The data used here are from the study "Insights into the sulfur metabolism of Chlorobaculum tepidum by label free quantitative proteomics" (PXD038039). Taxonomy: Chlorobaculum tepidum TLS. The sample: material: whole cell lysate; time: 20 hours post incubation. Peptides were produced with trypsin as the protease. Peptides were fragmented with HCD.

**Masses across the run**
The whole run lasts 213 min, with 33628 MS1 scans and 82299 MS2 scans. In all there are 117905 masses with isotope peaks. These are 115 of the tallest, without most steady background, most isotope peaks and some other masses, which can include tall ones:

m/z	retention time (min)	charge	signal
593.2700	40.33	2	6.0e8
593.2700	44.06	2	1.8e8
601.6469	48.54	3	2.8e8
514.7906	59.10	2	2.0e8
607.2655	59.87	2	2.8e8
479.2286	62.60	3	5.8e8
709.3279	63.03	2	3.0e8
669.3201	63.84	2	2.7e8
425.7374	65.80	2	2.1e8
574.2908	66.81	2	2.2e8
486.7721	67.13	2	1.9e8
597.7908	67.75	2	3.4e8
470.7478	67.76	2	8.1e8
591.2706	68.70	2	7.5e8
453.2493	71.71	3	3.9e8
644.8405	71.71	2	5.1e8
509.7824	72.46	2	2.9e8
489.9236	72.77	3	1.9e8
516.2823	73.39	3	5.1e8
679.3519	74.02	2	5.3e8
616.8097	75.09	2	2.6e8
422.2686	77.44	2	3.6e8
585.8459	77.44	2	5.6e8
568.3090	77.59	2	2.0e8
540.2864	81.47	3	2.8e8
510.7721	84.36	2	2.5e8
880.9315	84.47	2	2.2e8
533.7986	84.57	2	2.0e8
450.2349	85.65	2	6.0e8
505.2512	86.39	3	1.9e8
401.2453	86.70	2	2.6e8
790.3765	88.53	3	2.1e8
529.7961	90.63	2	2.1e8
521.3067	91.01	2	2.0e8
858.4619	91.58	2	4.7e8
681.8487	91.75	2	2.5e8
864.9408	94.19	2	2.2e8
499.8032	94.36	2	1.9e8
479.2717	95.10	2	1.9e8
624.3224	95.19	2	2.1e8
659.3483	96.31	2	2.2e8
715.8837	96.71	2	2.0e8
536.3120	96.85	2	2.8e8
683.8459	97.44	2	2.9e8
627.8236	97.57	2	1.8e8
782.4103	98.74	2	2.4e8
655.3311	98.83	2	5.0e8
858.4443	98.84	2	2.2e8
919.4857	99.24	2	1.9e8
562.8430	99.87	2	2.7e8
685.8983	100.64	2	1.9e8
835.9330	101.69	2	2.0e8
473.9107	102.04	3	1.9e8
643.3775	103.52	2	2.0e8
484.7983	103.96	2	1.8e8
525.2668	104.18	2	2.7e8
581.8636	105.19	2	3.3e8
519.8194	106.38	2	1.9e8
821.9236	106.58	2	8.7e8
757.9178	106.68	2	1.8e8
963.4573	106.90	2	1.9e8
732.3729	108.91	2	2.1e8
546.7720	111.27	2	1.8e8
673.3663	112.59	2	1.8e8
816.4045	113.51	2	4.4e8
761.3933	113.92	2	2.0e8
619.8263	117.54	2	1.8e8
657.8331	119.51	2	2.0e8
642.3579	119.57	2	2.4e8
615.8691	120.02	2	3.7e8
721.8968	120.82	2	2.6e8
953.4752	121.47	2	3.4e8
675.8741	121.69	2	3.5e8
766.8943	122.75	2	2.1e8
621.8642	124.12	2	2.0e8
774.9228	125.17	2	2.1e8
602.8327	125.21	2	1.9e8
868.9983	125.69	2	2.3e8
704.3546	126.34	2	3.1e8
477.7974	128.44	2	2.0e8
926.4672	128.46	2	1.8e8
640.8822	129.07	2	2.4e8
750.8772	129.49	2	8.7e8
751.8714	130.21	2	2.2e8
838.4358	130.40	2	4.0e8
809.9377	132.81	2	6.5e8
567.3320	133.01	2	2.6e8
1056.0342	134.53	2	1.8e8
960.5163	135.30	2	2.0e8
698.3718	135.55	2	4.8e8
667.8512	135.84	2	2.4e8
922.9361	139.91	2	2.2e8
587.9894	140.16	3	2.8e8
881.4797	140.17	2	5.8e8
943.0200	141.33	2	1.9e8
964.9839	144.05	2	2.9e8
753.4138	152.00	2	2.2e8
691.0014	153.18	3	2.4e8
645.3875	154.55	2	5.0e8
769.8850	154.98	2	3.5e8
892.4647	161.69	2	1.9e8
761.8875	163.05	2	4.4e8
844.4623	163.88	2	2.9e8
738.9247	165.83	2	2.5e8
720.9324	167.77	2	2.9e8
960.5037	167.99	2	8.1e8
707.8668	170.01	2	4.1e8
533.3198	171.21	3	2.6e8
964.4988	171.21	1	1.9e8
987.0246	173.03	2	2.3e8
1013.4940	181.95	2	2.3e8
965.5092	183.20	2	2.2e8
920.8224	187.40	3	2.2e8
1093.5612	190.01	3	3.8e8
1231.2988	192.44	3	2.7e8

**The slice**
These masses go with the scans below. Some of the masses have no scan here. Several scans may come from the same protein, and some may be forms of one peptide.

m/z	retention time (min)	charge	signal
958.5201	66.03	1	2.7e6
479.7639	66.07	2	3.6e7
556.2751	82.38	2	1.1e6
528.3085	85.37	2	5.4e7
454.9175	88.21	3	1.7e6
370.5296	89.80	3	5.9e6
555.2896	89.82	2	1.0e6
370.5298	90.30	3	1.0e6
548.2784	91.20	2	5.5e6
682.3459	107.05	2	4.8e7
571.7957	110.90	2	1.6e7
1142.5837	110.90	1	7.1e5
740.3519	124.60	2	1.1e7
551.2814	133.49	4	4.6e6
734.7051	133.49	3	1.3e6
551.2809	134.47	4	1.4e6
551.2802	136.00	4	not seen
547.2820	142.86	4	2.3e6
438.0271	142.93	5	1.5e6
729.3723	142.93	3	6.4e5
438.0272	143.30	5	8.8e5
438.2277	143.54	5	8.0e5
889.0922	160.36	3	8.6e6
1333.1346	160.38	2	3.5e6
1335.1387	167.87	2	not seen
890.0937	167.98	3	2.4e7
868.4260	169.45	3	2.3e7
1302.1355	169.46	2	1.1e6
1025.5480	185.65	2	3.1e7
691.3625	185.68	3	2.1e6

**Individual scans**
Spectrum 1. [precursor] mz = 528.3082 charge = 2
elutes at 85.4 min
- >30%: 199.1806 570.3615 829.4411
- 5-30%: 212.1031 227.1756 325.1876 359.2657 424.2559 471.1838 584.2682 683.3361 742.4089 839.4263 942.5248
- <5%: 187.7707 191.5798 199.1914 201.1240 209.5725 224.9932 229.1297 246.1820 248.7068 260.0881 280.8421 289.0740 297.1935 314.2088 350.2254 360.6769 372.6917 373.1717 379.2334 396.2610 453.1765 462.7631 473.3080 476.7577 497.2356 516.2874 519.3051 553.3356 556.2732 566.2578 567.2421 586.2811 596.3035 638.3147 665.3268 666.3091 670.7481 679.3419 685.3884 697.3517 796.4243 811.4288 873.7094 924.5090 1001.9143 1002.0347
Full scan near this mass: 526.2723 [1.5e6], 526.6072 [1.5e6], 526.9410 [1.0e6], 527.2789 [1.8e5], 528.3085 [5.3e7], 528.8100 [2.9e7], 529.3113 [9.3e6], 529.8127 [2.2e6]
Explained peaks: a2 (199.18); internal LS (201.12); internal PN (212.10); b2 (227.18); y2 (246.18); internal SGD (260.09); b3 (314.21); internal PNL (325.19); y3 (359.27); internal LSGD (373.17); internal PNLV (424.26); y9-H2O 2+ (462.76); y4 (473.31); parent-H2O 2+ (519.31); y5-NH3 (553.34); y5 (570.36); b7-H2O (679.34); y6 (685.39); b7 (697.35); y7 (742.41); y8-H2O (811.43); y8 (829.44); y9-H2O (924.51); y9 (942.52)
What it could be:
1. LLSGDPNLVK (confidence 99%)

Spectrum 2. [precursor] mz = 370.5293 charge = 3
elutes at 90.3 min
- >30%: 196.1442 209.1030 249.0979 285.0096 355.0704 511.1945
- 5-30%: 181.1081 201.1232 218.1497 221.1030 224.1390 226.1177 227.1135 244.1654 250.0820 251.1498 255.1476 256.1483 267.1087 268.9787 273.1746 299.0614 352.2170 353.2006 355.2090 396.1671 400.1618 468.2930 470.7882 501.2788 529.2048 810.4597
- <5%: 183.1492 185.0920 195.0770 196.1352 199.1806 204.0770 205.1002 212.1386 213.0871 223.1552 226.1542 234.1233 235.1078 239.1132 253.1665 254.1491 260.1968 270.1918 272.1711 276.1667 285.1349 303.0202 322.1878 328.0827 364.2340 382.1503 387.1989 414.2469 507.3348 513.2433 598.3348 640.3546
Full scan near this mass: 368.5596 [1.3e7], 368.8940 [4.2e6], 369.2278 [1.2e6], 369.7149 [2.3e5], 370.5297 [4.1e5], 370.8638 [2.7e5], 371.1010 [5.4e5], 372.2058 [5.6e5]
Explained peaks: y2-NH3 (201.12); y2 (218.15); a2 (239.11); b2-H2O (249.10); b2 (267.11); y3 (355.21); b3-H2O (396.17); y4 (468.29); b4-H2O (511.19); b4 (529.20)
What it could be:
1. EHFDLLHAK (confidence 99%)

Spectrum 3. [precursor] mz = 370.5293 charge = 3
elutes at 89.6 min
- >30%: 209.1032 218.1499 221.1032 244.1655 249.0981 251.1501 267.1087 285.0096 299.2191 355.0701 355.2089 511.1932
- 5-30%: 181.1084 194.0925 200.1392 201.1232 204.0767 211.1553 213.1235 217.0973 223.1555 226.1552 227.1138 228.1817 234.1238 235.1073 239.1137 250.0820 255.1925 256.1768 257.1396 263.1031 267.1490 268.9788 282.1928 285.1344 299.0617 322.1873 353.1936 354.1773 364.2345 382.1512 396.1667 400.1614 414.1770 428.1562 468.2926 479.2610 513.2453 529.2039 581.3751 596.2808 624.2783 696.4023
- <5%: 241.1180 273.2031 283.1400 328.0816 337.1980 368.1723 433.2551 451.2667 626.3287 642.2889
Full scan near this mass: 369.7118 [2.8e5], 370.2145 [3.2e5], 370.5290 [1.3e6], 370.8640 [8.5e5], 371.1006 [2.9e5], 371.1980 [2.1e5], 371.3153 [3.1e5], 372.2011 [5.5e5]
The same precursor as scan 2. Shared peaks include that scan's b2, b4, y2, y3 and y4.
Explained peaks: y2-H2O (200.14); y2-NH3 (201.12); y2 (218.15); a2 (239.11); b2-H2O (249.10); b2 (267.11); internal LHA (322.19); y3-H2O (337.20); y3 (355.21); internal LLH (364.23); b3-H2O (396.17); internal HFD (400.16); b3 (414.18); y4-NH3 (451.27); y4 (468.29); internal DLLH (479.26); b4-H2O (511.19); internal HFDL (513.25); b4 (529.20); y5 (581.38); b5-H2O (624.28); b5 (642.29); y6 (696.40)
What it could be:
1. EHFDLLHAK (confidence 99%)

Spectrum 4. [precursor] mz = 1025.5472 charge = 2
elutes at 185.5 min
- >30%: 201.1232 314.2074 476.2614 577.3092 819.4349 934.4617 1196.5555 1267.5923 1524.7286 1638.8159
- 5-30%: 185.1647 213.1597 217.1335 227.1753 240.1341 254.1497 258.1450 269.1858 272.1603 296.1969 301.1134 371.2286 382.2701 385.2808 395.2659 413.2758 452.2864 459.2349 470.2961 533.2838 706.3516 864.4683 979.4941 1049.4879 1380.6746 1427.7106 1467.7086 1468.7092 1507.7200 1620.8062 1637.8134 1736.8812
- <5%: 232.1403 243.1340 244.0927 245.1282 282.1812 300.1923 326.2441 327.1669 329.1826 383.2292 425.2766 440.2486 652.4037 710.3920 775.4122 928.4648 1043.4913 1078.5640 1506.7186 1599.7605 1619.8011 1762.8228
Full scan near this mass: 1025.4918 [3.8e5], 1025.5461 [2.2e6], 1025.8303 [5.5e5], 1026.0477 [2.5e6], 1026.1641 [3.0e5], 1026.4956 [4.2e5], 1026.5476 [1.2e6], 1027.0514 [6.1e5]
Explained peaks: internal LV-CO (185.16); b2 (201.12); internal LV (213.16); internal PF-CO (217.13); internal LL (227.18); y2 (232.14); internal IGS-H2O (240.13); internal IE (243.13); internal PF (245.13); internal SLA-H2O (254.15); internal IGS (258.15); internal SLA (272.16); b3-H2O (296.20); b3 (314.21); internal LLV (326.24); internal GSLA (329.18); internal IGSL (371.23); a4 (385.28); b4-H2O (395.27); b4 (413.28); y4-NH3 (459.23); y4 (476.26); y5 (577.31); b7-H2O (652.40); y6 (706.35); y7 (819.43); y8 (934.46); y9 (1049.49); y10 (1196.56); y11 (1267.59); y12 (1380.67); y13 (1467.71); y13 13C (1468.71); y14-H2O (1506.72); y14 (1524.73); y15-H2O (1619.80); y15-H2O 13C (1620.81); y15 (1637.81); y15 13C (1638.82); y16 (1736.88)
What it could be:
1. SLLVIGSLAFDDIETPFGR (confidence 99%)

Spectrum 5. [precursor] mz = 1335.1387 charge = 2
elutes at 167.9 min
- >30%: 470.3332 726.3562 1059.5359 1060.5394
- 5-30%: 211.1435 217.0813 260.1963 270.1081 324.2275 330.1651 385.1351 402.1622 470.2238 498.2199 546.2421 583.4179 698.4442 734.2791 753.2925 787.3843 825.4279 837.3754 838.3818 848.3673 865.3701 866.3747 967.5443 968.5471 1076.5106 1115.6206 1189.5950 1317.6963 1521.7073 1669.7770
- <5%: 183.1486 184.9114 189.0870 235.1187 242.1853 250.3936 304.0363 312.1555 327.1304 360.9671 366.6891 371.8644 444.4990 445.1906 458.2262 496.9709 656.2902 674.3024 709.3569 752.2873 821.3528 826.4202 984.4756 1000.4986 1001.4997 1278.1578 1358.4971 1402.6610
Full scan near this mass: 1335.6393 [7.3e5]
Explained peaks: a2 (189.09); b2 (217.08); b3-H2O (312.16); b3 (330.17); b4 (445.19); internal LDTQ (458.23); b5 (546.24); b6-H2O (656.29); b6 (674.30); y5 (726.36); b7 (787.38); y6 (825.43); b9 (1000.50); b9 13C (1001.50); y8 (1059.54); y8 13C (1060.54); y12 (1521.71)
What it could be:
1. DTLDTQLNVFAEFDPHVPQYYR as its M+1 isotope (confidence 99%)

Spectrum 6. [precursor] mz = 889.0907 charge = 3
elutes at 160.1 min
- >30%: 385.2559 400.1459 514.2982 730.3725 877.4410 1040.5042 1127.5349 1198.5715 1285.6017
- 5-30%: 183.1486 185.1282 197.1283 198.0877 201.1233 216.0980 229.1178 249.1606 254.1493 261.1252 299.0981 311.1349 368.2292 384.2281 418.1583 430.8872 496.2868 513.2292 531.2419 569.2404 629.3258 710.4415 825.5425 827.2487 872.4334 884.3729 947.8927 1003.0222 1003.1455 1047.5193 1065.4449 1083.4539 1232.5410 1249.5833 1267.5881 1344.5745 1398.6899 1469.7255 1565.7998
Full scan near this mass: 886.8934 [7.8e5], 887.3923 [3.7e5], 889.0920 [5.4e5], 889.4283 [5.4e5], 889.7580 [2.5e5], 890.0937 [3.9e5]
Explained peaks: internal IA (185.13); internal NT-H2O (198.09); internal LS (201.12); internal NT (216.10); b3-H2O (299.10); y3-NH3 (368.23); y3 (385.26); b4-H2O (400.15); b4 (418.16); y4-H2O (496.29); b5-H2O (513.23); y4 (514.30); b5 (531.24); y5 (629.33); y6 (730.37); y7 (877.44); y8 (1040.50); b11-H2O (1065.44); b11 (1083.45); y9 (1127.53); y10 (1198.57); b13 (1267.59); y11 (1285.60); y12 (1398.69); y13 (1469.73)
What it could be:
1. SDNTLGGSSTYIALSASYFTDEPIR (confidence 99%)

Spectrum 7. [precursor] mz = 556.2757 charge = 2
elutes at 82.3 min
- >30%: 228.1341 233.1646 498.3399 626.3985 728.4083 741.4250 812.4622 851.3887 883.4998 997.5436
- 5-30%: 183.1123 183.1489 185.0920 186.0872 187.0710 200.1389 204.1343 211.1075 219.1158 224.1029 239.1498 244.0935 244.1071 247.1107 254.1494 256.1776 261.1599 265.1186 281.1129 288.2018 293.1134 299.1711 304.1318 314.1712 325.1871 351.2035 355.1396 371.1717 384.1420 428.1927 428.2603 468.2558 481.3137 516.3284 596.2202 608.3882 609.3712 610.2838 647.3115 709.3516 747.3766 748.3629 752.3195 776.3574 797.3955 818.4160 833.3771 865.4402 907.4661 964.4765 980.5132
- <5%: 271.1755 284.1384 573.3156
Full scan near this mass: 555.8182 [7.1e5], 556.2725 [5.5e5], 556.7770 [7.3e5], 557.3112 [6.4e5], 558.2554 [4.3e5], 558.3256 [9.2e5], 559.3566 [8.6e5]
Explained peaks: b2-CH4SO (183.11); y2 (204.13); a2 (219.12); b2 (247.11); b3 (304.13); y3 (351.20); y6 (610.28); y7 (709.35); y9 (865.44)
What it could be:
1. M(ox)VGVVGSDFGK (confidence 90%)
Apparently also in the isolation window: INAADQPLLR, charge 2, m/z 555.82; its peaks: b2 (228.13); y2 (288.20); b3 (299.17); y4 (498.34); y5 (626.40); y6 (741.43); y7 (812.46); y8 (883.50); y9 (997.54)

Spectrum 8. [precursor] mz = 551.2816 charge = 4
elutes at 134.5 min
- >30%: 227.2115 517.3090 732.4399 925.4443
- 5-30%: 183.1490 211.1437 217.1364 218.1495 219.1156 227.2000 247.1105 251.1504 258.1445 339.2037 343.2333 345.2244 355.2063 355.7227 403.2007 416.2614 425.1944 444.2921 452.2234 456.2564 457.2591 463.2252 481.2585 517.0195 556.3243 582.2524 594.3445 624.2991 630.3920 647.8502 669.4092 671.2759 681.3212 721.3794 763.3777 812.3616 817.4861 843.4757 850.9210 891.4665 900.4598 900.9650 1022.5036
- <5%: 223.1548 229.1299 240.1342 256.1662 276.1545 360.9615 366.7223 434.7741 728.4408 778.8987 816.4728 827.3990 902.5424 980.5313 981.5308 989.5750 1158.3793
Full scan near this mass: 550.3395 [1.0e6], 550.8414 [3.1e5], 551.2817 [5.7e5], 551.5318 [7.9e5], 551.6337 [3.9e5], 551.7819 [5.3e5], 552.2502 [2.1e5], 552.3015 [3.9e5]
Explained peaks: y2 (218.15); a2 (219.12); b3-CH4SO (240.13); b2 (247.11); b4-CH4SO (339.20); y3 (355.21); b4 (403.20); y12 3+ (481.26); y11 2+ (647.85); y12 2+ (721.38); y13 2+ (778.90); y7 (843.48); y15 2+ (850.92); y16 2+ (900.46); y16 2+ 13C (900.97); y8 (980.53); y8 13C (981.53)
What it could be:
1. M(ox)VGVVGSDFGKEHFDLLHAK (confidence 99%)
Apparently also in the isolation window: LMVHISEDPLTAVAR, charge 3, m/z 551.30; its peaks: y3 (345.22); y4 (416.26); y5 (517.31); b5 (594.34); y6 (630.39); b8 (925.44); b9 (1022.50)

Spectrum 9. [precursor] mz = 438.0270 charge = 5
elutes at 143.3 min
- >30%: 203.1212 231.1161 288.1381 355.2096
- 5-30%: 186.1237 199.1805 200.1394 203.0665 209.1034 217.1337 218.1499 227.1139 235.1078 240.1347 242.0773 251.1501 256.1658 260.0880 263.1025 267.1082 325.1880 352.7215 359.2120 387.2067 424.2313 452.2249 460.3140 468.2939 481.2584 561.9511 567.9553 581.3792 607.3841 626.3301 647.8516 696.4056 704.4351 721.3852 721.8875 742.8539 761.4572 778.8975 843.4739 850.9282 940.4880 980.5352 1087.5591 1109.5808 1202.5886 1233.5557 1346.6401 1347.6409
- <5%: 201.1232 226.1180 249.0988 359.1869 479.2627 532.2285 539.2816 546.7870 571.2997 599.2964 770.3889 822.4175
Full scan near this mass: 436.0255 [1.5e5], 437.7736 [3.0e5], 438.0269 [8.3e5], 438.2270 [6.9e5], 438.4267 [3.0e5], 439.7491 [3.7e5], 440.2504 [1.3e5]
Compared with scan 8, the neutral mass is about 16.00 Da lighter. Recurring here: scan 8's y3, y7, y8, y11 2+, y12 2+, y12 3+, y13 2+ and y15 2+. Moved by the same mass: that scan's b2 to 231.12, b4 to 387.21.
Explained peaks: internal GK (186.12); y2-H2O (200.14); y2-NH3 (201.12); internal SD (203.07); a2 (203.12); internal HA (209.10); y2 (218.15); b2 (231.12); internal DF-CO (235.11); internal GSD-H2O (242.08); internal EH-H2O (249.10); internal LH (251.15); internal VGV (256.17); internal GSD (260.09); internal DF (263.10); internal EH (267.11); b3 (288.14); y3 (355.21); a4 (359.21); b4 (387.21); internal GKEH (452.22); y4 (468.29); internal DLLH (479.26); y12 3+ (481.26); y5 (581.38); y11 2+ (647.85); y6 (696.41); y12 2+ (721.39); y12 2+ 13C (721.89); y13-NH3 2+ (770.39); y13 2+ (778.90); y14 2+ (822.42); y7 (843.47); y15 2+ (850.93); y8 (980.54); y9 (1109.58)
What it could be:
1. MVGVVGSDFGKEHFDLLHAK (confidence 99%)
Apparently also in the isolation window: LGPFSLLK, charge 2, m/z 437.77; its peaks: y4 (460.31); y5 (607.38); y6 (704.44); y7 (761.46)

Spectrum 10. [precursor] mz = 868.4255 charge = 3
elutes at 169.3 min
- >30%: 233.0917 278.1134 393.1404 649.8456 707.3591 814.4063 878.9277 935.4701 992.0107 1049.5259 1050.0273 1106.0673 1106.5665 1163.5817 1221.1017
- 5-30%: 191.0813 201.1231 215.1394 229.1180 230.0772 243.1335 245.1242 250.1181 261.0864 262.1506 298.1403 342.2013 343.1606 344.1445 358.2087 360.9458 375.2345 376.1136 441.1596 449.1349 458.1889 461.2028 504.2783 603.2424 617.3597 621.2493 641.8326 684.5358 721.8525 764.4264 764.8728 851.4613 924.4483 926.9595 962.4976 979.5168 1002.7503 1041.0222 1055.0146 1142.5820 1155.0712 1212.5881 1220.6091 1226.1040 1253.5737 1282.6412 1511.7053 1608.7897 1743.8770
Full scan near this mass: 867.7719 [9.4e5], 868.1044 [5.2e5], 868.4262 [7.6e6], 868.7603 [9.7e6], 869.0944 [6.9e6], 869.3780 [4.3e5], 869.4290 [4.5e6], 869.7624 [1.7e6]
Explained peaks: internal LS (201.12); internal LE-CO (215.14); internal DL (229.12); internal ND (230.08); internal LE (243.13); y2-NH3 (245.12); a2 (250.12); b2-NH3 (261.09); y2 (262.15); b2 (278.11); internal LDL (342.20); internal NDL (343.16); internal DLD (344.14); y3-NH3 (358.21); y3 (375.23); b3-NH3 (376.11); b3 (393.14); internal NDLD (458.19); y4 (504.28); b5-H2O (603.24); y5 (617.36); b5 (621.25); y10 2+ (649.85); y11 2+ (707.36); y6 (764.43); y12 2+ (764.87); y13 2+ (814.41); y7 (851.46); y14 2+ (878.93); y15-NH3 2+ (926.96); y15 2+ (935.47); y8-NH3 (962.50); y8 (979.52); y16 2+ (992.01); y17 2+ (1049.53); y17 2+ 13C (1050.03); y18 2+ (1106.07); y18 2+ 13C (1106.57); y9 (1142.58); y19-NH3 2+ (1155.07); y19 2+ (1163.58); y20 2+ (1220.61); y12-NH3 (1511.71)
What it could be:
1. YNDLDLLEVDDRYQSFLELSR (confidence 99%)

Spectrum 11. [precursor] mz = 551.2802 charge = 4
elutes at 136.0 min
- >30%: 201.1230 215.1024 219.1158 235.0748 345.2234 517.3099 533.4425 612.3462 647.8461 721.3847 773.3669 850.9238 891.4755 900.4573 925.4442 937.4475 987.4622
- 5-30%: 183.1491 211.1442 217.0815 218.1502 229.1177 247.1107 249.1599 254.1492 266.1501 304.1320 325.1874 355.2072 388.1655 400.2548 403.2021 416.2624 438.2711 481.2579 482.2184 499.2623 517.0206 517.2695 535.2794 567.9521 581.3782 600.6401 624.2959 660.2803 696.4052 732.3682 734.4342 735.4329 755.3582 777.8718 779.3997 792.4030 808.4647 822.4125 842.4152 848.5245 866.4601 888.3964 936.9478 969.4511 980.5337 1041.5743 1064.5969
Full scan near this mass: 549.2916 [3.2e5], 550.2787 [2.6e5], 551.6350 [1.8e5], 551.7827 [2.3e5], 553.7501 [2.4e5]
The same precursor as scan 8, but 2 min later. Recurring here: scan 8's y2, y3, y8, y11 2+, y12 2+, y12 3+, y15 2+ and y16 2+.
Explained peaks: y2-NH3 (201.12); y2 (218.15); a2 (219.12); b2 (247.11); b3 (304.13); y3 (355.21); b4 (403.20); b5-CH4SO (438.27); y12 3+ (481.26); parent-CH4SO 4+ (535.28); y5 (581.38); y16 3+ (600.64); y11 2+ (647.85); y6 (696.41); y12 2+ (721.38); y14 2+ (822.41); y15-NH3 2+ (842.42); y15 2+ (850.92); y16 2+ (900.46); y8 (980.53)
What it could be:
1. M(ox)VGVVGSDFGKEHFDLLHAK (confidence 99%)

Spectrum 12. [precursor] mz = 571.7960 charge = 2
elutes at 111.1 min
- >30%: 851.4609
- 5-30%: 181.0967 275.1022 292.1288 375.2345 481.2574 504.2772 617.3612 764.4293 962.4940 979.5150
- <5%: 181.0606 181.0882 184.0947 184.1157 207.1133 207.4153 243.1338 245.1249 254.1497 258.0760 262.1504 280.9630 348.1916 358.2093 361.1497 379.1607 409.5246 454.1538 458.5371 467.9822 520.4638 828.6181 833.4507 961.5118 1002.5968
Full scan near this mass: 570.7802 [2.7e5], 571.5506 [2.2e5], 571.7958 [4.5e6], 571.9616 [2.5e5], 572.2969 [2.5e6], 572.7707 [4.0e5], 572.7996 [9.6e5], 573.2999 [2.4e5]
Relative to scan 10, this peptide measures about 1460.68 Da lighter. The peaks in common include scan 10's y2, y3, y4, y5, y6, y7 and y8.
Explained peaks: internal LE (243.13); y2-NH3 (245.12); y2 (262.15); b2-NH3 (275.10); b2 (292.13); internal SFL (348.19); y3-NH3 (358.21); b3-H2O (361.15); y3 (375.23); b3 (379.16); y8-H2O 2+ (481.26); y4 (504.28); y5 (617.36); y6 (764.43); y7-H2O (833.45); y7 (851.46); y8-H2O (961.51); y8-NH3 (962.49); y8 (979.52)
What it could be:
1. YQSFLELSR (confidence 99%)

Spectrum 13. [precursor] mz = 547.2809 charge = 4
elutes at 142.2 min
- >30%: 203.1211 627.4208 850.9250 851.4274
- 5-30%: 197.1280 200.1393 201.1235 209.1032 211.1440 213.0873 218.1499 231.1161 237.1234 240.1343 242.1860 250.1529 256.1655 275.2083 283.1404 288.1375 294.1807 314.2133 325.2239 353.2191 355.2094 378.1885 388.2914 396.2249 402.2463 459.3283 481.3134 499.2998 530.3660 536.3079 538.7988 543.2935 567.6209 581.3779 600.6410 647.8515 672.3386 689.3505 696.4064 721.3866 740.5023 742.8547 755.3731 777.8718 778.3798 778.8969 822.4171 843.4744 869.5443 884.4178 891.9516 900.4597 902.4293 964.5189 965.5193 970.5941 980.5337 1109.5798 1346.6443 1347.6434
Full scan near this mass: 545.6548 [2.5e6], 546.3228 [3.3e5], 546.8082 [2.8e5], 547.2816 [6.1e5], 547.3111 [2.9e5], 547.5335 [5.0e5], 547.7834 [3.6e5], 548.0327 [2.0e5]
Same neutral mass as scan 9, in a different charge state. Recurring here: that scan's y7, y8, y9, y11 2+, y12 2+, y13 2+, y14 2+ and y15 2+.
Explained peaks: y2-H2O (200.14); y2-NH3 (201.12); a2 (203.12); internal HA (209.10); y2 (218.15); b2 (231.12); internal VGV (256.17); b3 (288.14); y3 (355.21); b6 (543.29); y15 3+ (567.62); y5 (581.38); y16 3+ (600.64); y11 2+ (647.85); y6 (696.41); y12 2+ (721.39); y13 2+ (778.90); y14 2+ (822.42); y7 (843.47); y15 2+ (850.93); y15 2+ 13C (851.43); y16-NH3 2+ (891.95); y16 2+ (900.46); y8 (980.53); y9 (1109.58)
What it could be:
1. MVGVVGSDFGKEHFDLLHAK (confidence 99%)

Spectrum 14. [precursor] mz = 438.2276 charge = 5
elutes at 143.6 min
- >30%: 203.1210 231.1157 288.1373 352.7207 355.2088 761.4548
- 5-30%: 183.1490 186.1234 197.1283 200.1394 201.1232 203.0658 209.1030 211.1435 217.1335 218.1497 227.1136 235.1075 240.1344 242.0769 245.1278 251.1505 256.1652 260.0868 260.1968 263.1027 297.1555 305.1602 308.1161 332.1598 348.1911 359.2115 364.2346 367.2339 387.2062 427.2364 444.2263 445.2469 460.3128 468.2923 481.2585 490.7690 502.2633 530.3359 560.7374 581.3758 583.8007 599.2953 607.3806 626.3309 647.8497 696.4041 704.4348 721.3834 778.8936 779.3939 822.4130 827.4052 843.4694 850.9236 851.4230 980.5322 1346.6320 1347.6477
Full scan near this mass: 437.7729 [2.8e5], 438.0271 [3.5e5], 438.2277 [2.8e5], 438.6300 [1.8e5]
Explained peaks: internal GK (186.12); y2-H2O (200.14); y2-NH3 (201.12); internal SD (203.07); a2 (203.12); internal HA (209.10); y2 (218.15); b2 (231.12); internal DF-CO (235.11); internal GSD-H2O (242.08); internal LH (251.15); internal VGV (256.17); internal GSD (260.09); internal DF (263.10); b3 (288.14); y3 (355.21); a4 (359.21); internal LLH (364.23); b4 (387.21); y4 (468.29); y12 3+ (481.26); y8 2+ (490.77); y5 (581.38); y11 2+ (647.85); y6 (696.40); y12 2+ (721.38); y13 2+ (778.89); y13 2+ 13C (779.39); y14 2+ (822.41); y7 (843.47); y15 2+ (850.92); y15 2+ 13C (851.42); y8 (980.53)
What it could be:
1. MVGVVGSDFGKEHFDLLHAK as its M+1 isotope (confidence 99%)

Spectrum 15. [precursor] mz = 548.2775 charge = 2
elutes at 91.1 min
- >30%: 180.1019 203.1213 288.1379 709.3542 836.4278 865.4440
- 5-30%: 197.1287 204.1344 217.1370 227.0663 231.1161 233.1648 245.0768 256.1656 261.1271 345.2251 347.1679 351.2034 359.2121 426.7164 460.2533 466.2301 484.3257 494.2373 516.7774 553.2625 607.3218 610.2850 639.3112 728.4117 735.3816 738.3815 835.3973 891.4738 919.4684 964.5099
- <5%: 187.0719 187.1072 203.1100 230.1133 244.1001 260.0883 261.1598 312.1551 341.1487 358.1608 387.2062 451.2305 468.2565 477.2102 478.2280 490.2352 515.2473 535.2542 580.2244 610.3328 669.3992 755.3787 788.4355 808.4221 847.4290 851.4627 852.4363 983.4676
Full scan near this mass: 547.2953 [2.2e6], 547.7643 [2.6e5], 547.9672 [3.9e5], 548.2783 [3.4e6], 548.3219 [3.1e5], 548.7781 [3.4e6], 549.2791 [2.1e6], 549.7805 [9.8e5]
Compared with scan 7, the neutral mass is about 16.00 Da lighter. The peaks in common include that scan's y2, y3, y6, y7 and y9. Moved by the same mass: that scan's b2 to 231.12, b3 to 288.14.
Explained peaks: y2-NH3 (187.11); a2 (203.12); y2 (204.13); b2 (231.12); internal VGV (256.17); internal GSD (260.09); b3 (288.14); y3 (351.20); a4 (359.21); b4 (387.21); y4 (466.23); y5-H2O (535.25); y5 (553.26); y6 (610.29); y7 (709.35); y8 (808.42); y9-H2O (847.43); y9 (865.44); y10 (964.51)
What it could be:
1. MVGVVGSDFGK (confidence 99%)
Apparently also in the isolation window: LM(ox)TQLFGDR, charge 2, m/z 548.78; its peaks: b2 (261.13); y3 (347.17); b4 (490.24); y4 (494.24); y5 (607.32); y6 (735.38); y7 (836.43); y8 (983.47)

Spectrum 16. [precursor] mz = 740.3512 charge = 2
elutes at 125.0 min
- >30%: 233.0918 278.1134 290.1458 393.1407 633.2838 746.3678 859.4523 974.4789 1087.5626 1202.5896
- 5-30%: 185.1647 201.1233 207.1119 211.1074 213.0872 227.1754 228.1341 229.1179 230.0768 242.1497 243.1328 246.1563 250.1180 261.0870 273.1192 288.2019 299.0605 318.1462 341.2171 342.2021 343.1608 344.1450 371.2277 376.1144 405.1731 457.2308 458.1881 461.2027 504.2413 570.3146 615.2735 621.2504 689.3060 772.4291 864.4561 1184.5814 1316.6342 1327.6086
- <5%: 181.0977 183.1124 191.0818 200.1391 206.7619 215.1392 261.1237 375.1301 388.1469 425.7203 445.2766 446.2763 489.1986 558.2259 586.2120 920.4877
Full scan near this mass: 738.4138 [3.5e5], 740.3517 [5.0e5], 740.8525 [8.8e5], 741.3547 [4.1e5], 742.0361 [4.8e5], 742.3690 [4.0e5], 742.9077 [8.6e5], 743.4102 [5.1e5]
Compared with scan 10, this peptide measures about 1123.57 Da lighter. Recurring here: that scan's b2, b3 and b5.
Explained peaks: internal DL-CO (201.12); internal LE-CO (215.14); internal LL (227.18); internal DL (229.12); internal ND (230.08); internal LE (243.13); a2 (250.12); b2-NH3 (261.09); y2-NH3 (273.12); b2 (278.11); y2 (290.15); internal LDL (342.20); internal NDL (343.16); internal DLD (344.15); b3-H2O (375.13); b3-NH3 (376.11); y3-NH3 (388.15); b3 (393.14); y3 (405.17); internal DLDL (457.23); internal NDLD (458.19); b4-NH3 (489.20); y4 (504.24); y5-H2O (615.27); b5 (621.25); y5 (633.28); y6 (746.37); y7 (859.45); y8 (974.48); y9 (1087.56); y10-H2O (1184.58); y10 (1202.59); y11 (1316.63)
What it could be:
1. YNDLDLLEVDDR (confidence 99%)

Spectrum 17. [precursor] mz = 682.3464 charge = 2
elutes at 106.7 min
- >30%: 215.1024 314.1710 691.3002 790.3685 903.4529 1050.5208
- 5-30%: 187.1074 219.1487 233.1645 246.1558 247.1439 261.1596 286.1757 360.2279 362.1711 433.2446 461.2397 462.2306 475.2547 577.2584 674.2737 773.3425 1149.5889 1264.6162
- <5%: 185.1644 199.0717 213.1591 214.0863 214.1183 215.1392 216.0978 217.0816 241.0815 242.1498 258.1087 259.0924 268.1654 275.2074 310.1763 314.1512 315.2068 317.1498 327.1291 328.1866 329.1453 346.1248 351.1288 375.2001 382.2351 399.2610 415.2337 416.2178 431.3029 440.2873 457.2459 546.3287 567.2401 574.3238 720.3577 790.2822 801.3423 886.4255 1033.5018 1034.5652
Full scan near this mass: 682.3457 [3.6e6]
Explained peaks: internal IV-CO (185.16); a2 (187.11); internal SE-H2O (199.07); internal IV (213.16); internal VN (214.12); b2 (215.10); internal SE (217.08); internal VF-CO (219.15); internal FI-CO (233.16); y2 (246.16); internal VF (247.14); internal FI (261.16); a3 (286.18); b3 (314.17); internal VND (329.15); internal VFI (360.23); internal DVF (362.17); y3 (375.20); a4 (433.24); b4 (461.24); y4 (462.23); internal DVFI (475.25); a5 (546.33); b5 (574.32); y5 (577.26); y6-NH3 (674.27); y6 (691.30); y7-NH3 (773.34); y7 (790.37); y8-NH3 (886.43); y8 (903.45); y9-NH3 (1033.50); y9 (1050.52); y10 (1149.59); y11 (1264.62)
What it could be:
1. VDVFIVNDSEAR (confidence 99%)

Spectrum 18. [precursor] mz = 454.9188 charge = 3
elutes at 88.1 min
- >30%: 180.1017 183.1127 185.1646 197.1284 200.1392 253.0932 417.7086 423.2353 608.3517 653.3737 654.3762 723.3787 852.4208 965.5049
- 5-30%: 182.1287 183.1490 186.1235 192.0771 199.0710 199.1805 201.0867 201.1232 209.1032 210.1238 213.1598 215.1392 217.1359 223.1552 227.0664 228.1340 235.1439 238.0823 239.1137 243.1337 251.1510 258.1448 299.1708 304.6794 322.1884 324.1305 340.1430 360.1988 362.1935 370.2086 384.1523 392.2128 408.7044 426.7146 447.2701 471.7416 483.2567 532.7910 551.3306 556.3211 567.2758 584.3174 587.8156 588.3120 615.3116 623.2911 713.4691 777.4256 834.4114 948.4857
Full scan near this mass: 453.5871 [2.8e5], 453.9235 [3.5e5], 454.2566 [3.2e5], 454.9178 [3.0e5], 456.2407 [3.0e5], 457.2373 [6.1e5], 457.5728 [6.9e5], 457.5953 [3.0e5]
Explained peaks: internal VI-CO (185.16); internal GK (186.12); internal QV-CO (200.14); internal VI (213.16); internal IE-CO (215.14); internal QV (228.13); internal IE (243.13); b3 (299.17); y5 2+ (304.68); y2 (322.19); y6 2+ (362.19); y7-H2O 2+ (417.71); y3 (423.24); y7 2+ (426.71); y8 2+ (483.26); y9 2+ (532.79); y4 (551.33); y10-H2O 2+ (587.82); y10-NH3 2+ (588.31); y5 (608.35); y6 (723.38); y7-H2O (834.41); y7 (852.42); y8-NH3 (948.49); y8 (965.50)
What it could be:
1. GIQVIEDGKTFR (confidence 99%)

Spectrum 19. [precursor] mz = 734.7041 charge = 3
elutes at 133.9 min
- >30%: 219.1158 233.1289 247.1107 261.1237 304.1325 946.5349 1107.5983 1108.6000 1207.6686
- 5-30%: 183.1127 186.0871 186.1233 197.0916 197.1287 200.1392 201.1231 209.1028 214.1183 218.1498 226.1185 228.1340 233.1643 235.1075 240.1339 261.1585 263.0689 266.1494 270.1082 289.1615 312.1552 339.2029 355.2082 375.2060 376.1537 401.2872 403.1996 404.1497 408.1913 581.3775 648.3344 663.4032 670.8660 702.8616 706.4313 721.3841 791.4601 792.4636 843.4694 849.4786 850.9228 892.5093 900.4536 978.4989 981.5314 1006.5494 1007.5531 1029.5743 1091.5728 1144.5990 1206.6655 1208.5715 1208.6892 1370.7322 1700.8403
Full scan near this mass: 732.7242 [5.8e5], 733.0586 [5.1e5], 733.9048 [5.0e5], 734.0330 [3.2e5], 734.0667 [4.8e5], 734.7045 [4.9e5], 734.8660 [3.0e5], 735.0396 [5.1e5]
Same neutral mass as scan 11, at another charge, but 2 min earlier. The peaks in common include that scan's b3, b4, y2, y3, y5, y12 2+, y15 2+ and y16 2+.
Explained peaks: b2-CH4SO (183.11); y2-H2O (200.14); y2-NH3 (201.12); y2 (218.15); a2 (219.12); b3-CH4SO (240.13); b2 (247.11); b3 (304.13); b4-CH4SO (339.20); y3 (355.21); a4 (375.21); b4 (403.20); y5 (581.38); y12 2+ (721.38); y7 (843.47); y15 2+ (850.92); y16 2+ (900.45); y18 2+ (978.50); y9-H2O (1091.57); y15 (1700.84)
What it could be:
1. M(ox)VGVVGSDFGKEHFDLLHAK (confidence 90%)
Apparently also in the isolation window: M(ox)IDM(ox)PGYIDLLR, charge 2, m/z 734.86; its peaks: b3 (376.15); y3 (401.29); y6 (792.46); y7 (849.48); y8 (946.53)

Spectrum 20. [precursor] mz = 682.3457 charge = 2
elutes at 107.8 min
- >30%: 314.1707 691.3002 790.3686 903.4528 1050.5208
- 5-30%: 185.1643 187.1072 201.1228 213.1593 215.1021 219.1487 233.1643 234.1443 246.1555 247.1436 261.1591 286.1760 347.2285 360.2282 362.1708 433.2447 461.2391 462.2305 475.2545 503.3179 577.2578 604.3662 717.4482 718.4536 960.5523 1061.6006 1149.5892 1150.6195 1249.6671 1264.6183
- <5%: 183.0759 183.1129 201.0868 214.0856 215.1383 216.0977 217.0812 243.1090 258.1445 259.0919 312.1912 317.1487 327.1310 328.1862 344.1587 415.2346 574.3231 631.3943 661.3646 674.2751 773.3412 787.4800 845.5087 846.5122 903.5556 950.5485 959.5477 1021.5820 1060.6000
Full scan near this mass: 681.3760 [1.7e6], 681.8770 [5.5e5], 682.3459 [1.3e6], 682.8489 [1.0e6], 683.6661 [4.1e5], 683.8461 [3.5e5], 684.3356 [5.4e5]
The same precursor as scan 17. Shared peaks include scan 17's y4, y5, y6, y7, y8, y9, y10 and y11.
Explained peaks: internal EA-H2O (183.08); internal IV-CO (185.16); a2 (187.11); internal EA (201.09); internal IV (213.16); b2 (215.10); internal SE (217.08); internal VF-CO (219.15); internal FI-CO (233.16); y2 (246.16); internal VF (247.14); internal FI (261.16); a3 (286.18); b3 (314.17); internal VFI (360.23); internal DVF (362.17); a4 (433.24); b4 (461.24); y4 (462.23); internal DVFI (475.25); b5 (574.32); y5 (577.26); y6-NH3 (674.28); y6 (691.30); y7-NH3 (773.34); y7 (790.37); y8 (903.45); y9 (1050.52); y10 (1149.59); y11 (1264.62)
What it could be:
1. VDVFIVNDSEAR (confidence 99%)
Apparently also in the isolation window: IGMTNQITGVISK, charge 2, m/z 681.38; its peaks: y2 (234.14); y3 (347.23); y5 (503.32); y6 (604.37); y7 (717.45); y8 (845.51); y9 (959.55); y10 (1060.60)

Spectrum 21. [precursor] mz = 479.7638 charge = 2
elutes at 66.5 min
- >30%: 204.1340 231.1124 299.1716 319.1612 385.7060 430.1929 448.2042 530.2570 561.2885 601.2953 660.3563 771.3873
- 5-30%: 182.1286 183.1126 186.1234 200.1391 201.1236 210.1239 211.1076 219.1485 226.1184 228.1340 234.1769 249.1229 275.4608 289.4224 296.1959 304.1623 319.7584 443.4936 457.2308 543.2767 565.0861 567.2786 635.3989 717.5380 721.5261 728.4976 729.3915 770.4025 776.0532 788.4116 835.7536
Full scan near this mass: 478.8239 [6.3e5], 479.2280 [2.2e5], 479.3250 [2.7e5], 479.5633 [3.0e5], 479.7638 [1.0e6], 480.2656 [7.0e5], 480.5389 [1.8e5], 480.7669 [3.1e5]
Relative to scan 18, this peptide measures about 404.22 Da lighter. Recurring here: scan 18's b3. Moved by the same mass: scan 18's y5 to 204.13 (y2 here), y6 to 319.16 (y3 here), y7 to 448.20 (y4 here), y8 to 561.29 (y5 here).
Explained peaks: y2-H2O (186.12); internal QV-CO (200.14); y2 (204.13); internal QV (228.13); b3 (299.17); y3 (319.16); y7-H2O 2+ (385.71); y4-H2O (430.19); y4 (448.20); internal VIED (457.23); y5-H2O (543.28); y5 (561.29); y6 (660.36); y7-H2O (770.40); y7-NH3 (771.39); y7 (788.41)
What it could be:
1. GIQVIEDGK (confidence 99%)

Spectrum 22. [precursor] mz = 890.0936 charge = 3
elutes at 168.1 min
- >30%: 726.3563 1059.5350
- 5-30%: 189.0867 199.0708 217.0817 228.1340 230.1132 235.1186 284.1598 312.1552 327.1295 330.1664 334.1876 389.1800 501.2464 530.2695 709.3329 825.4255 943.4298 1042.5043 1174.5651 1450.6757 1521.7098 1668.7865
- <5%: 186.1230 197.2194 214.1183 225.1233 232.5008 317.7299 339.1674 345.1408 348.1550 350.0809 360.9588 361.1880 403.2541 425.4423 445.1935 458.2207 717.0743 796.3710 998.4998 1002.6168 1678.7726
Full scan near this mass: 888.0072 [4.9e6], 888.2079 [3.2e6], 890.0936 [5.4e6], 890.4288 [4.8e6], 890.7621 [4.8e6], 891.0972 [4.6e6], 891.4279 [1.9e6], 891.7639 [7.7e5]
Explained peaks: internal NV-CO (186.12); a2 (189.09); b2-H2O (199.07); internal NV (214.12); b2 (217.08); internal LN (228.13); internal TQ (230.11); internal PH (235.12); b3-H2O (312.16); internal DTQ-H2O (327.13); b3 (330.17); internal PHV (334.19); internal DTQ (345.14); internal FAE (348.16); internal NVF (361.19); internal PQY (389.18); b4 (445.19); y3 (501.25); y8 2+ (530.27); y5-NH3 (709.33); y5 (726.36); y6 (825.43); y8-NH3 (1042.50); y8 (1059.54); y9 (1174.57); y11 (1450.68); y12 (1521.71); y13 (1668.79)
What it could be:
1. DTLDTQLNVFAEFDPHVPQYYR (confidence 99%)

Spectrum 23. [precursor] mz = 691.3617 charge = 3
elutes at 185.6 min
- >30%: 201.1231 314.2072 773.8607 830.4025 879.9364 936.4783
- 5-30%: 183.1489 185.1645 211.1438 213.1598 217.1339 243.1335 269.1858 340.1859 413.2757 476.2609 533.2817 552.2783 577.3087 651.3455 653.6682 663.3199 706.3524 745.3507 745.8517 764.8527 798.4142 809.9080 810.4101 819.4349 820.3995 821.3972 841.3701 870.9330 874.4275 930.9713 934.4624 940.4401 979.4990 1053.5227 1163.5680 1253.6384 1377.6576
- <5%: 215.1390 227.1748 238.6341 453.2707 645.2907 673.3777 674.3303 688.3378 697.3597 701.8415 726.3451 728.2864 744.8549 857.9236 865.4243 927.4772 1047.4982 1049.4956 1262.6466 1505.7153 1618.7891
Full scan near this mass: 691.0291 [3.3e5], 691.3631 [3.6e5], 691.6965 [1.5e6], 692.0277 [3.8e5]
Against scan 4, this peptide measures about 21.98 Da heavier. Shared peaks include that scan's b2, b3, b4, y4, y5, y6, y7 and y8.
Explained peaks: internal LV-CO (185.16); b2 (201.12); internal LV (213.16); internal IE-CO (215.14); internal LL (227.17); y4 2+ (238.63); internal IE (243.13); b3 (314.21); b4 (413.28); y4 (476.26); y5 (577.31); y11 2+ (645.29); y6-H2O (688.34); y6 (706.35); y13 2+ (745.35); y13 2+ 13C (745.85); y14-H2O 2+ (764.85); y14 2+ (773.86); y7 (819.43); y15-H2O 2+ (821.40); y15 2+ (830.40); y16-H2O 2+ (870.93); y16 2+ (879.94); y17-H2O 2+ (927.48); y8 (934.46); y17 2+ (936.48); b12 (1253.64)
What it could be:
1. SLLVIGSLAFDDIETPFGR and a sodium ion in place of a proton (+21.982 Da), position not fixed by the fragments (confidence 90%)

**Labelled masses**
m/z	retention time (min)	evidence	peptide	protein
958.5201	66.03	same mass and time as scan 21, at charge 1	GIQVIEDGK	Carbohydrate kinase, PfkB family (Q8KDR9)
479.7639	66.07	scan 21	GIQVIEDGK	Carbohydrate kinase, PfkB family (Q8KDR9)
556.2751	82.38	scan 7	M(ox)VGVVGSDFGK	Carbohydrate kinase, PfkB family (Q8KDR9)
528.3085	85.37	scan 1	LLSGDPNLVK	Carbohydrate kinase, PfkB family (Q8KDR9)
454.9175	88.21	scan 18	GIQVIEDGKTFR	Carbohydrate kinase, PfkB family (Q8KDR9)
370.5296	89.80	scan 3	EHFDLLHAK	Carbohydrate kinase, PfkB family (Q8KDR9)
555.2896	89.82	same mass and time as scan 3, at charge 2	EHFDLLHAK	Carbohydrate kinase, PfkB family (Q8KDR9)
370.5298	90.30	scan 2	EHFDLLHAK	Carbohydrate kinase, PfkB family (Q8KDR9)
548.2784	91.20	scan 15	MVGVVGSDFGK	Carbohydrate kinase, PfkB family (Q8KDR9)
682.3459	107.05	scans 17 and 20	VDVFIVNDSEAR	Carbohydrate kinase, PfkB family (Q8KDR9)
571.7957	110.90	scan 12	YQSFLELSR	Carbohydrate kinase, PfkB family (Q8KDR9)
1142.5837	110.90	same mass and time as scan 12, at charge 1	YQSFLELSR	Carbohydrate kinase, PfkB family (Q8KDR9)
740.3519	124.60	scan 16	YNDLDLLEVDDR	Carbohydrate kinase, PfkB family (Q8KDR9)
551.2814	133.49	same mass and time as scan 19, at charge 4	M(ox)VGVVGSDFGKEHFDLLHAK	Carbohydrate kinase, PfkB family (Q8KDR9)
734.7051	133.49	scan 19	M(ox)VGVVGSDFGKEHFDLLHAK	Carbohydrate kinase, PfkB family (Q8KDR9)
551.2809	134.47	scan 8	M(ox)VGVVGSDFGKEHFDLLHAK	Carbohydrate kinase, PfkB family (Q8KDR9)
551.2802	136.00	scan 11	M(ox)VGVVGSDFGKEHFDLLHAK	Carbohydrate kinase, PfkB family (Q8KDR9)
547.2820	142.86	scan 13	MVGVVGSDFGKEHFDLLHAK	Carbohydrate kinase, PfkB family (Q8KDR9)
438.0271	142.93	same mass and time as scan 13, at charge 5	MVGVVGSDFGKEHFDLLHAK	Carbohydrate kinase, PfkB family (Q8KDR9)
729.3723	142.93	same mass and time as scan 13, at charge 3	MVGVVGSDFGKEHFDLLHAK	Carbohydrate kinase, PfkB family (Q8KDR9)
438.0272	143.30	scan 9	MVGVVGSDFGKEHFDLLHAK	Carbohydrate kinase, PfkB family (Q8KDR9)
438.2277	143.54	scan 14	MVGVVGSDFGKEHFDLLHAK as its M+1 isotope	Carbohydrate kinase, PfkB family (Q8KDR9)
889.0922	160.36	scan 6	SDNTLGGSSTYIALSASYFTDEPIR	Carbohydrate kinase, PfkB family (Q8KDR9)
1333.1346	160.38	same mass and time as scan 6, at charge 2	SDNTLGGSSTYIALSASYFTDEPIR	Carbohydrate kinase, PfkB family (Q8KDR9)
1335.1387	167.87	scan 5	DTLDTQLNVFAEFDPHVPQYYR as its M+1 isotope	Carbohydrate kinase, PfkB family (Q8KDR9)
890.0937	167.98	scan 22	DTLDTQLNVFAEFDPHVPQYYR	Carbohydrate kinase, PfkB family (Q8KDR9)
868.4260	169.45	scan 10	YNDLDLLEVDDRYQSFLELSR	Carbohydrate kinase, PfkB family (Q8KDR9)
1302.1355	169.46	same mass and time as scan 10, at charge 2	YNDLDLLEVDDRYQSFLELSR	Carbohydrate kinase, PfkB family (Q8KDR9)
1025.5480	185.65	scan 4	SLLVIGSLAFDDIETPFGR	Carbohydrate kinase, PfkB family (Q8KDR9)
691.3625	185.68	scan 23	SLLVIGSLAFDDIETPFGR + a sodium ion in place of a proton (+21.982 Da) (site open)	Carbohydrate kinase, PfkB family (Q8KDR9)

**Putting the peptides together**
- Scans 1, 2, 3, 4, 5, 6, 7, 8, 9, 10, 11, 12, 13, 14, 15, 16, 17, 18, 19, 20, 21, 22 and 23: 13 peptides of Carbohydrate kinase, PfkB family (CT0976, Q8KDR9). These scans cover residues 2-65, 71-82, 95-116, 167-188 and 281-301 of its 304 residues.